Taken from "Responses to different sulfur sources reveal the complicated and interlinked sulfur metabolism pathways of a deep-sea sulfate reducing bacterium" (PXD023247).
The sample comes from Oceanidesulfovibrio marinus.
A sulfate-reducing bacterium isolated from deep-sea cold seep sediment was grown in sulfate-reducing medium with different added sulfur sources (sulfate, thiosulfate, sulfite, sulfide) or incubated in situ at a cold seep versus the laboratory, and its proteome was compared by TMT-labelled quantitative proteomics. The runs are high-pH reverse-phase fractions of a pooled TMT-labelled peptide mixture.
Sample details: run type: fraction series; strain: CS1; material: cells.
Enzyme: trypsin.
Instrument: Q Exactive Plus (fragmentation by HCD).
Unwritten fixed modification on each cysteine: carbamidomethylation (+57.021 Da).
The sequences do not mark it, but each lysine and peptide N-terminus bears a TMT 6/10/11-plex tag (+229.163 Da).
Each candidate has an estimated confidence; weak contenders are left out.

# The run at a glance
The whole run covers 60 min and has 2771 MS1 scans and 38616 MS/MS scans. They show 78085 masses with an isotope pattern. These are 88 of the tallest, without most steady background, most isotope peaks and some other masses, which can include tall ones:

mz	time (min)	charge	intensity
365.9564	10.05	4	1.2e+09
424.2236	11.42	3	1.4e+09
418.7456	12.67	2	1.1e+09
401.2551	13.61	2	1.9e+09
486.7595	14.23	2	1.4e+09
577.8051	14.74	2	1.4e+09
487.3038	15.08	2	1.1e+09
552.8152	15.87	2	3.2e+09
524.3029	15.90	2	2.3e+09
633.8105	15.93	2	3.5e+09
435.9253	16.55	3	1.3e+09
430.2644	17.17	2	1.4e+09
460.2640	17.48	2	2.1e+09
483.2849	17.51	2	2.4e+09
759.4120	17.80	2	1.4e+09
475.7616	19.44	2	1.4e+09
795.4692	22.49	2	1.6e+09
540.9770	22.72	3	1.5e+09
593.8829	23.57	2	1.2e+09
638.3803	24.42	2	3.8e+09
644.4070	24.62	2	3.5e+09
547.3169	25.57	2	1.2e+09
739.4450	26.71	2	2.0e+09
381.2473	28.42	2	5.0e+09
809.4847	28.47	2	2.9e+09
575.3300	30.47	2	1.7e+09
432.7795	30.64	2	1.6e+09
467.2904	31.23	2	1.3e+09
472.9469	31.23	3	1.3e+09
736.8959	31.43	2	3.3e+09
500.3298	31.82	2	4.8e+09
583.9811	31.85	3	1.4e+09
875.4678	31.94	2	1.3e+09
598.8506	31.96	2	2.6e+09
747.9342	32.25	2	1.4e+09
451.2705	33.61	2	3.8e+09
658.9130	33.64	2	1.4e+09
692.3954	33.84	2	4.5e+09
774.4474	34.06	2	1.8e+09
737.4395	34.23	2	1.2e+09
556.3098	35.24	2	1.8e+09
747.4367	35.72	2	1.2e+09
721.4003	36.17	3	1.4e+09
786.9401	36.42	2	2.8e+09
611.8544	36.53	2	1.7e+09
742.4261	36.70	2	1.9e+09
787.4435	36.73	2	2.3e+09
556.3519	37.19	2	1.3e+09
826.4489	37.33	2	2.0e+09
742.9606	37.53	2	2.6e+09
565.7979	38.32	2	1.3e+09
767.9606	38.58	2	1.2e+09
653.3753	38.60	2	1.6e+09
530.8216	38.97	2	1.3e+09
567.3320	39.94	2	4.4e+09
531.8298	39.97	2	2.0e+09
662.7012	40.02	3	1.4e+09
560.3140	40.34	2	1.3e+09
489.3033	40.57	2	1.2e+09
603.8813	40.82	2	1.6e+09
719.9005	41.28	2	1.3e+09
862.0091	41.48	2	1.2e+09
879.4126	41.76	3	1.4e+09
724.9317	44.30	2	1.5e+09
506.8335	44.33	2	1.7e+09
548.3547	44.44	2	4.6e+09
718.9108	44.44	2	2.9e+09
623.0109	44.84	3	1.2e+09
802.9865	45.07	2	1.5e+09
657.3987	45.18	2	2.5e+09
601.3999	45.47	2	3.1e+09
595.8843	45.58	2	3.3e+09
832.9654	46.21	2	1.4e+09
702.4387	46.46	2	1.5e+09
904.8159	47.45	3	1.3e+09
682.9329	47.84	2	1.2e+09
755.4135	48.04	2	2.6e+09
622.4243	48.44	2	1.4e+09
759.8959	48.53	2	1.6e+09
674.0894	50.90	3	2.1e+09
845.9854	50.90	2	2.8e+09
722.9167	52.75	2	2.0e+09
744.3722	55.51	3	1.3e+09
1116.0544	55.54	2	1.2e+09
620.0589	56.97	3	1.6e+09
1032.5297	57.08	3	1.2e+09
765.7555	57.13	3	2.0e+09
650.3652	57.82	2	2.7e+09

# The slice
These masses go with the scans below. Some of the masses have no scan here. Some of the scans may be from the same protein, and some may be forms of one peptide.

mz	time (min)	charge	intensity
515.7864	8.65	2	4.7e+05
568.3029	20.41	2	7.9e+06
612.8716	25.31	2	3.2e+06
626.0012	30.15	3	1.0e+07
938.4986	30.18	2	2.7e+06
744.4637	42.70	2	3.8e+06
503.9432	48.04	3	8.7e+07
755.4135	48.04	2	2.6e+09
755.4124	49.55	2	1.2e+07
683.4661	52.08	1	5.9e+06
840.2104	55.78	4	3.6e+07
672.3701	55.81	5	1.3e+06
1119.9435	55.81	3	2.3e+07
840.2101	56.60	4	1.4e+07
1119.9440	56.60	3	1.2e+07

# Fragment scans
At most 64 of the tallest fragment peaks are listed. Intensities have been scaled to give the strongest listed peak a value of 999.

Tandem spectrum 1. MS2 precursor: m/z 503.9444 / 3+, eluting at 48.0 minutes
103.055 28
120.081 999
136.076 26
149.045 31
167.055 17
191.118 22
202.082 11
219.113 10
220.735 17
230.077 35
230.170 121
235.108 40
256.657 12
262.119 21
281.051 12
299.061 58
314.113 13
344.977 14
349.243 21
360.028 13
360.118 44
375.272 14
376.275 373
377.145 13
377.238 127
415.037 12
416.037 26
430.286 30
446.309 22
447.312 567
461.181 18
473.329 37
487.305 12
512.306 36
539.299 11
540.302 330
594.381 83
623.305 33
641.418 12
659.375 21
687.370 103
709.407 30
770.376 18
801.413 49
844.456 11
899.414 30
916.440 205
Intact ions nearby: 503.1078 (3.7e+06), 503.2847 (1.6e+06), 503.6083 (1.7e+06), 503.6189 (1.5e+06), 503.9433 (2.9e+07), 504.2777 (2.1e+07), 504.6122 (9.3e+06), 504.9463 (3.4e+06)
Match: FYFNDFAK 0.99
Ions assigned:
120.081 imm. F
136.076 imm. Y
191.118 internal FA-CO
202.082 internal ND-CO
219.113 internal FA
230.077 internal ND
230.170 tag ion
262.119 internal FN
349.243 a1
376.275 y1
377.145 internal FND
377.238 b1
430.286 y2-NH3
447.312 y2
512.306 a2
540.302 b2
594.381 y3
659.375 a3
687.370 b3
709.407 y4
801.413 b4
899.414 b5-NH3
916.440 b5

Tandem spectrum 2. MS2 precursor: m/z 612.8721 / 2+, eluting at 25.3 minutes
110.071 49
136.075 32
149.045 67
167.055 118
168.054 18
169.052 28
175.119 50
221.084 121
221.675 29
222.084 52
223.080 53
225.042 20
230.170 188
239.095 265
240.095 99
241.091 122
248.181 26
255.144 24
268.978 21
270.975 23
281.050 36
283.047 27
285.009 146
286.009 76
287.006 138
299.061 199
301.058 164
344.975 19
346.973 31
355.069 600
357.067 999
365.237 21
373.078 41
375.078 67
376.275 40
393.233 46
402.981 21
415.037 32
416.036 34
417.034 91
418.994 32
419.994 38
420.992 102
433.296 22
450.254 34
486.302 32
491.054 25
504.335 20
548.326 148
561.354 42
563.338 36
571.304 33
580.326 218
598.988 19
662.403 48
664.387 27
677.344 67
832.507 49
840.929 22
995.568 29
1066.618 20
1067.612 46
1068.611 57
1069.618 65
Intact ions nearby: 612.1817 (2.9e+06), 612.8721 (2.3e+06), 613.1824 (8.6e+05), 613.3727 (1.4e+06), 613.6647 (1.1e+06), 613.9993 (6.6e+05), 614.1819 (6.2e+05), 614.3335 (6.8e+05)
Match: YGLTGAGK 0.90
Ions assigned:
136.075 imm. Y
230.170 tag ion
365.237 a1
376.275 y1
393.233 b1
433.296 y2
450.254 b2
504.335 y3
561.354 y4
563.338 b3
662.403 y5
664.387 b4
832.507 y7

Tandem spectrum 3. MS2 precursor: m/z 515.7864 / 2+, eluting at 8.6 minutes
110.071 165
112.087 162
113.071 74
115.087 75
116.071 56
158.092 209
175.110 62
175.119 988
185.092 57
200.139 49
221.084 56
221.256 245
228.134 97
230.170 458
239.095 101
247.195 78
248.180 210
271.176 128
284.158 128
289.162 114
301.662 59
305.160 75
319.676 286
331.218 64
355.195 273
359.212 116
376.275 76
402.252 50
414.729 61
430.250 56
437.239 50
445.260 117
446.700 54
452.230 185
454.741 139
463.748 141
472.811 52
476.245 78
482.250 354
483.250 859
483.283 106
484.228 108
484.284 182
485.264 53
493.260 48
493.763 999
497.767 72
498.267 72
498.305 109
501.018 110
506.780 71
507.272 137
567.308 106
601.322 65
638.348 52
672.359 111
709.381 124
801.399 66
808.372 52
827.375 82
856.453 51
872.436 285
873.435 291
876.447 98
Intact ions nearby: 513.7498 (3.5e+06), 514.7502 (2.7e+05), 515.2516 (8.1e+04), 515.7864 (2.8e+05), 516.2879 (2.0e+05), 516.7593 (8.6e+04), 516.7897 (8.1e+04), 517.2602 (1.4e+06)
Match: EAHAAFR 0.99
Ions assigned:
110.071 imm. H
112.087 imm. R-NH3
158.092 y1-NH3
175.119 y1
230.170 tag ion
305.160 y2-NH3
319.676 b4 2+
331.218 a1
355.195 b5 2+
359.212 b1
402.252 a2
430.250 b2
506.780 parent-H2O 2+
507.272 parent-NH3 2+
567.308 b3
601.322 y5
638.348 b4
672.359 y6
709.381 b5
856.453 b6

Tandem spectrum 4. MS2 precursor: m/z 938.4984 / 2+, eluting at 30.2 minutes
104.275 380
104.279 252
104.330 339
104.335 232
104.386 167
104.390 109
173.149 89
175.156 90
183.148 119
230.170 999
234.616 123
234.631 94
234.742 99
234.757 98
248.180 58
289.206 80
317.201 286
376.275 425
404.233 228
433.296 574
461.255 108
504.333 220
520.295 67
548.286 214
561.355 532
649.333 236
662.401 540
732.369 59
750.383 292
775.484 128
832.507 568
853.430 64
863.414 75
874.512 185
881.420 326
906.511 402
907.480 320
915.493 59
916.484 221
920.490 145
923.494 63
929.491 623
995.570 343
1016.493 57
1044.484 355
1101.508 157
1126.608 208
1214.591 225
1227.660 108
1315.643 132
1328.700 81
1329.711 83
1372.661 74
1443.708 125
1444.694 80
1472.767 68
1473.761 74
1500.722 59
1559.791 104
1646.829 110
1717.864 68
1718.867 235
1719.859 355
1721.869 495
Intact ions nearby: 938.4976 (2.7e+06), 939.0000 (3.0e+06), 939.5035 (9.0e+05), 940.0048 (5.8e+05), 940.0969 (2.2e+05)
Relative to scan 2, the neutral mass is about 651.25 Da heavier. Recurring here: scan 2's y1, y2, y3, y4, y5 and y7. Shifted by that mass: that scan's b1 to 1044.484 (b8 here), b2 to 1101.508 (b9 here), b3 to 1214.591 (b10 here), b4 to 1315.643 (b11 here).
Match: SSGSTTMYGLTGAGK 0.99
Ions assigned:
230.170 tag ion
289.206 a1
317.201 b1
376.275 y1
404.233 b2
433.296 y2
461.255 b3
504.333 y3
520.295 a4
548.286 b4
561.355 y4
649.333 b5
662.401 y5
732.369 b6-H2O
750.383 b6
775.484 y6
832.507 y7
853.430 a7
863.414 b7-H2O
881.420 b7
929.491 parent-H2O 2+
995.570 y8
1016.493 a8
1044.484 b8
1101.508 b9
1126.608 y9
1214.591 b10
1227.660 y10
1315.643 b11
1328.700 y11
1329.711 y11 13C
1372.661 b12
1472.767 y13
1473.761 y13 13C
1500.722 b14
1559.791 y14

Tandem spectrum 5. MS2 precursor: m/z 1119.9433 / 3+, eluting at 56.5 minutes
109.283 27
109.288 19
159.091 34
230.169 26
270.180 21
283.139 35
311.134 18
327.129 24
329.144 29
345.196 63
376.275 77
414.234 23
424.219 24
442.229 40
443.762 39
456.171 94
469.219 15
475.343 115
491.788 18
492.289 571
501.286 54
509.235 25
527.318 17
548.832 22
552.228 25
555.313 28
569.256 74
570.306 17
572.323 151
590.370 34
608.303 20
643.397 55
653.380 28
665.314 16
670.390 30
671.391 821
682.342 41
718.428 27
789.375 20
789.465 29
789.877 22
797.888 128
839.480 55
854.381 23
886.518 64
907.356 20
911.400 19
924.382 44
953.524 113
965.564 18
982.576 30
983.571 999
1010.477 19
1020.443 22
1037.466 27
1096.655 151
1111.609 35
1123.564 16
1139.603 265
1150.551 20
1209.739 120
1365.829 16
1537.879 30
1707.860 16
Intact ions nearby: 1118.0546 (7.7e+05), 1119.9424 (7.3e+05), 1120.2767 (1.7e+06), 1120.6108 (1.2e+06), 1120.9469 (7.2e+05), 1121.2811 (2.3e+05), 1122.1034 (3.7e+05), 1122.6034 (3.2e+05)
Match: N[Deamidated]GVAVPANWPDNELIGNGVIIPPAQDVK at M+1 0.90
Ions assigned:
159.091 imm. W
230.169 tag ion
270.180 internal VAV
283.139 internal PAN
327.129 internal PDN
345.196 b1
376.275 y1
443.762 y6 2+
456.171 internal PDNE
469.219 internal PANW
475.343 y2
492.289 y7 2+
501.286 b3
509.235 internal PPAQD
548.832 y8 2+
569.256 internal PDNEL
572.323 b4
590.370 y3
608.303 internal PPAQDV
643.397 a5
653.380 b5-H2O
671.391 b5
682.342 internal PDNELI
718.428 y4
789.465 y5
839.480 b7
886.518 y6
953.524 b8
965.564 y7-H2O
983.571 y7
1096.655 y8
1111.609 a9
1139.603 b9
1209.739 y9
1365.829 y11
1707.860 b14

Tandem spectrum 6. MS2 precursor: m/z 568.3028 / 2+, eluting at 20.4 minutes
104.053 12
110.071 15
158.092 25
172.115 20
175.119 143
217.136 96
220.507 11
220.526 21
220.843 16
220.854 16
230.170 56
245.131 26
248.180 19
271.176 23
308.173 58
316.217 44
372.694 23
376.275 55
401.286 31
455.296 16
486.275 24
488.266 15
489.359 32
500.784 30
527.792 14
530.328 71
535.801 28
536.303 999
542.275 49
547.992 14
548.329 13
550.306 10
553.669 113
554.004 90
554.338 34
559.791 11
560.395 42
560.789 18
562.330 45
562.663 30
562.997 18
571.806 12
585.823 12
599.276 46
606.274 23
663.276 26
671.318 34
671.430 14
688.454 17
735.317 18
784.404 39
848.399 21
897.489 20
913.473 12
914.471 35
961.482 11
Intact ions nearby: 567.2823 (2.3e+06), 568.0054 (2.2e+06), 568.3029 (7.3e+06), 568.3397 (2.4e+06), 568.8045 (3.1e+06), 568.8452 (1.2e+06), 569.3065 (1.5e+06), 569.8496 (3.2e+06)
Match: NM[Oxidation]DELLR 0.99
Ions assigned:
104.053 imm. M
158.092 y1-NH3
175.119 y1
230.170 tag ion
271.176 y2-NH3
316.217 a1
401.286 y3
530.328 y4
536.303 parent-CH4SO 2+
542.275 b3-CH4SO
559.791 parent-NH3 2+
606.274 b3
671.318 b4-CH4SO
735.317 b4
784.404 b5-CH4SO
848.399 b5
897.489 b6-CH4SO
961.482 b6

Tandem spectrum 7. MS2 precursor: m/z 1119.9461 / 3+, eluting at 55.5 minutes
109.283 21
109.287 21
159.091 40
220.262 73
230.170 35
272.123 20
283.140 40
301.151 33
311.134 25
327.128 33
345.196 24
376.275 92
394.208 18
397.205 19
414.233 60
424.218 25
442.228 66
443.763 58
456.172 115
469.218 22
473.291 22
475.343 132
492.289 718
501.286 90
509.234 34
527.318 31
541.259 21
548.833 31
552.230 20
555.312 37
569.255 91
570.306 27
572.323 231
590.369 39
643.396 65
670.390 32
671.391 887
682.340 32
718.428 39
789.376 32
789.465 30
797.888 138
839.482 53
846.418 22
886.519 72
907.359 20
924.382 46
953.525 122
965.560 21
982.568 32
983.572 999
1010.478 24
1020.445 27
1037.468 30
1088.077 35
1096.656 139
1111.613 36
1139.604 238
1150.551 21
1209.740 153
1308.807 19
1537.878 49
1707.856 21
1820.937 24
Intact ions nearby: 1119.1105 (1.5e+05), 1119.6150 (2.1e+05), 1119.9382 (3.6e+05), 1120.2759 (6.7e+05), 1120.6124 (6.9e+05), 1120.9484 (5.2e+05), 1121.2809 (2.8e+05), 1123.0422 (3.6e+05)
Match: N[Deamidated]GVAVPANWPDNELIGNGVIIPPAQDVK at M+1 0.90
Ions assigned:
159.091 imm. W
230.170 tag ion
283.140 internal PAN
327.128 internal PDN
345.196 b1
376.275 y1
394.208 internal PPAQ
443.763 y6 2+
456.172 internal PDNE
469.218 internal PANW
473.291 a3
475.343 y2
492.289 y7 2+
501.286 b3
509.234 internal PPAQD
548.833 y8 2+
569.255 internal PDNEL
572.323 b4
590.369 y3
643.396 a5
671.391 b5
682.340 internal PDNELI
718.428 y4
789.465 y5
839.482 b7
886.519 y6
953.525 b8
965.560 y7-H2O
983.572 y7
1096.656 y8
1111.613 a9
1139.604 b9
1209.740 y9
1308.807 y10
1707.856 b14
1820.937 b15

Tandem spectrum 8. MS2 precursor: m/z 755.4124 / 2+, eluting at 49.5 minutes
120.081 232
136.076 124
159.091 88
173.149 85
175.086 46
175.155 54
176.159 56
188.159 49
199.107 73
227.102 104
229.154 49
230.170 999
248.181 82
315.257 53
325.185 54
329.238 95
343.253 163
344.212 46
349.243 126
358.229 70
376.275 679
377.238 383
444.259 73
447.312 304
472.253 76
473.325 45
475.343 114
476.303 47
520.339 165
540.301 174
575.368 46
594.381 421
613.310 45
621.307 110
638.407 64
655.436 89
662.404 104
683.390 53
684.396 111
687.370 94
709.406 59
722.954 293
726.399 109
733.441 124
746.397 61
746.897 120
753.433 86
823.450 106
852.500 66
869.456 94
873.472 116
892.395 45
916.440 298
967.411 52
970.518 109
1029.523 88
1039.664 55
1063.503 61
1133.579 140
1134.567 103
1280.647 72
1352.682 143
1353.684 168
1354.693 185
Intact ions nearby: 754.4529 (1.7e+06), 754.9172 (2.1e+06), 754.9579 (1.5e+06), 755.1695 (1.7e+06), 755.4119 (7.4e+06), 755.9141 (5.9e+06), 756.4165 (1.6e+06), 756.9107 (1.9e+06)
The same neutral mass as scan 1, at another charge, but 2 min later. The peaks in common include that scan's b1, b2, b3, b5, y1, y2, y3 and y4.
Match: FYFNDFAK 0.99
Ions assigned:
120.081 imm. F
136.076 imm. Y
230.170 tag ion
349.243 a1
376.275 y1
377.238 b1
447.312 y2
540.301 b2
594.381 y3
687.370 b3
709.406 y4
746.397 parent-H2O 2+
746.897 parent-NH3 2+
823.450 y5
916.440 b5
970.518 y6
1063.503 b6
1133.579 y7

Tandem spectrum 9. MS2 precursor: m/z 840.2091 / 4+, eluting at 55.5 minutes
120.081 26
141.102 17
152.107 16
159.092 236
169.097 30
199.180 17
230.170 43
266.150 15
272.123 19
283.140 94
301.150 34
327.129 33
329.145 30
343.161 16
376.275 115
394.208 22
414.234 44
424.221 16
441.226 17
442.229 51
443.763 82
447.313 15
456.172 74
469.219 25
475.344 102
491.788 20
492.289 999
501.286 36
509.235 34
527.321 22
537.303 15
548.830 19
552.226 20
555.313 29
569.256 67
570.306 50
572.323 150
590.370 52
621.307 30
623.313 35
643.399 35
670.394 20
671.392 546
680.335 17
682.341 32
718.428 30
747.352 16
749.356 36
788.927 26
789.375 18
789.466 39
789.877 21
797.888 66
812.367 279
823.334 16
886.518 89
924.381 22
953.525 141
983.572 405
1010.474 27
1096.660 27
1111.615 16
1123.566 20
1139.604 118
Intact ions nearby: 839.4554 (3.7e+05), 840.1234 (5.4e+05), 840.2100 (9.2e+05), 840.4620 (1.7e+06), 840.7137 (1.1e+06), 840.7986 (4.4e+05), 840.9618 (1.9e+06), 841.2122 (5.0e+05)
Match: N[Deamidated]GVAVPANWPDNELIGNGVIIPPAQDVK at M+1 0.90
Ions assigned:
141.102 internal PA-CO
159.092 imm. W
169.097 internal PA
230.170 tag ion
266.150 internal PPA
283.140 internal PAN
327.129 internal PDN
343.161 internal QDV
376.275 y1
394.208 internal PPAQ
443.763 y6 2+
456.172 internal PDNE
469.219 internal PANW
475.344 y2
492.289 y7 2+
501.286 b3
509.235 internal PPAQD
548.830 y8 2+
569.256 internal PDNEL
572.323 b4
590.370 y3
643.399 a5
671.392 b5
682.341 internal PDNELI
718.428 y4
789.466 y5
886.518 y6
953.525 b8
983.572 y7
1096.660 y8
1111.615 a9
1139.604 b9

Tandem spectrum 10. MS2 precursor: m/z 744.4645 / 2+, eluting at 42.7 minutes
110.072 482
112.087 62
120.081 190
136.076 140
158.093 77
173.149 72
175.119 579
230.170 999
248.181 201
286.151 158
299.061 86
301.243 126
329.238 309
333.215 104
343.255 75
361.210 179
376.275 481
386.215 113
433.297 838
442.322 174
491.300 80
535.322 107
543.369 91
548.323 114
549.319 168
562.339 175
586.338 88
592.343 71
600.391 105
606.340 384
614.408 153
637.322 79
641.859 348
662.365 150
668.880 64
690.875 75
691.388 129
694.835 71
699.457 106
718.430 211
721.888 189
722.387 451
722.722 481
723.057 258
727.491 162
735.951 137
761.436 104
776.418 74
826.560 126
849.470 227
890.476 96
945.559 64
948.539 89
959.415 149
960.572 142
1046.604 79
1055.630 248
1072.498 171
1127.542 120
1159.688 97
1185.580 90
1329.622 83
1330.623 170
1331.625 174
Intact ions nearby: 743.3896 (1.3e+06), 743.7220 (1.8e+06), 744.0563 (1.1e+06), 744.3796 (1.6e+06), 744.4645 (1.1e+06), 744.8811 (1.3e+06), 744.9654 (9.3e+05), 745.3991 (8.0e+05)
Match: VLTALVNDGK 0.99
Ions assigned:
230.170 tag ion
301.243 a1
329.238 b1
376.275 y1
433.297 y2
442.322 b2
543.369 b3
548.323 y3
614.408 b4
662.365 y4
727.491 b5
735.951 parent-NH3 2+
761.436 y5
826.560 b6
945.559 y7
1046.604 y8
1055.630 b8
1159.688 y9

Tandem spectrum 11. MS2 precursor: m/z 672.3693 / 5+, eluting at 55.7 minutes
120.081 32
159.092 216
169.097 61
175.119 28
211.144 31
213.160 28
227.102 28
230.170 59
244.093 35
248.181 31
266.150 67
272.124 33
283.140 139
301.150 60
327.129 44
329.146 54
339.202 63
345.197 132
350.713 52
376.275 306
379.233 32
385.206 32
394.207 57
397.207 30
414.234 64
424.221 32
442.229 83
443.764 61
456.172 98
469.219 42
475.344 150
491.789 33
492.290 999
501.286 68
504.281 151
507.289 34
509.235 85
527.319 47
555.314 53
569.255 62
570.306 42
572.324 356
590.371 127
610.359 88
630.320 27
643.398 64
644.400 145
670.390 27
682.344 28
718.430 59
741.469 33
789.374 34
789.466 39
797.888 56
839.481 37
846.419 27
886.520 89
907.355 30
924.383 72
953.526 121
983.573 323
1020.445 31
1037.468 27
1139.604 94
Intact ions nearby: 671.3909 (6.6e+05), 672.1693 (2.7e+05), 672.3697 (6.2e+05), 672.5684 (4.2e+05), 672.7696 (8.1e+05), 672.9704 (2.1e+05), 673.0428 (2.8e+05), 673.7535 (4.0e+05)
Match: N[Deamidated]GVAVPANWPDNELIGNGVIIPPAQDVK at M+1 0.90
Ions assigned:
159.092 imm. W
169.097 internal PA
211.144 internal IP
213.160 internal VI
230.170 tag ion
244.093 internal NE
266.150 internal PPA
283.140 internal PAN
327.129 internal PDN
339.202 internal AVPA
345.197 b1
350.713 y4-H2O 2+
376.275 y1
379.233 internal IPPA
394.207 internal PPAQ
443.764 y6 2+
456.172 internal PDNE
469.219 internal PANW
475.344 y2
492.290 y7 2+
501.286 b3
509.235 internal PPAQD
569.255 internal PDNEL
572.324 b4
590.371 y3
682.344 internal PDNELI
718.430 y4
789.466 y5
839.481 b7
886.520 y6
953.526 b8
983.573 y7
1139.604 b9

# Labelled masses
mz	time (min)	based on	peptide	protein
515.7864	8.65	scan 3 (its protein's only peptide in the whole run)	EAHAAFR	cobD (rests on one peptide)
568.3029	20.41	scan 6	NM[Oxidation]DELLR	Peroxiredoxin (A0A6P1ZPG7)
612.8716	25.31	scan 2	YGLTGAGK	Dissimilatory sulfite reductase-asociated protein DsvD (A0A6P1ZJF5)
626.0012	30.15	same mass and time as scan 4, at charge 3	SSGSTTMYGLTGAGK	Dissimilatory sulfite reductase-asociated protein DsvD (A0A6P1ZJF5)
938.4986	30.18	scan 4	SSGSTTMYGLTGAGK	Dissimilatory sulfite reductase-asociated protein DsvD (A0A6P1ZJF5)
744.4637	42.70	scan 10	VLTALVNDGK	Dissimilatory sulfite reductase-asociated protein DsvD (A0A6P1ZJF5)
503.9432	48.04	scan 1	FYFNDFAK	Dissimilatory sulfite reductase-asociated protein DsvD (A0A6P1ZJF5)
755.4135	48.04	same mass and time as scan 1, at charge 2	FYFNDFAK	Dissimilatory sulfite reductase-asociated protein DsvD (A0A6P1ZJF5)
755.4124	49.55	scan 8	FYFNDFAK	Dissimilatory sulfite reductase-asociated protein DsvD (A0A6P1ZJF5)
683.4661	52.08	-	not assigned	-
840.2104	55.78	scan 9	N[Deamidated]GVAVPANWPDNELIGNGVIIPPAQDVK at M+1	Peroxiredoxin (A0A6P1ZPG7)
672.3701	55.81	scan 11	N[Deamidated]GVAVPANWPDNELIGNGVIIPPAQDVK at M+1	Peroxiredoxin (A0A6P1ZPG7)
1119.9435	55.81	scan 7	N[Deamidated]GVAVPANWPDNELIGNGVIIPPAQDVK at M+1	Peroxiredoxin (A0A6P1ZPG7)
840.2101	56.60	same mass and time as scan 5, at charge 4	N[Deamidated]GVAVPANWPDNELIGNGVIIPPAQDVK at M+1	Peroxiredoxin (A0A6P1ZPG7)
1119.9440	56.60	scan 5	N[Deamidated]GVAVPANWPDNELIGNGVIIPPAQDVK at M+1	Peroxiredoxin (A0A6P1ZPG7)

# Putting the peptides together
- Scans 1, 2, 4, 8 and 10: 4 peptides of Dissimilatory sulfite reductase-asociated protein DsvD (DQK91_03405, A0A6P1ZJF5). These scans cover residues 21-28, 41-50 and 55-69 of its 73 residues.
- Scans 5, 6, 7, 9 and 11: 2 peptides of Peroxiredoxin (DQK91_00535, A0A6P1ZPG7). These scans cover residues 149-155 and 166-193 of its 216 residues.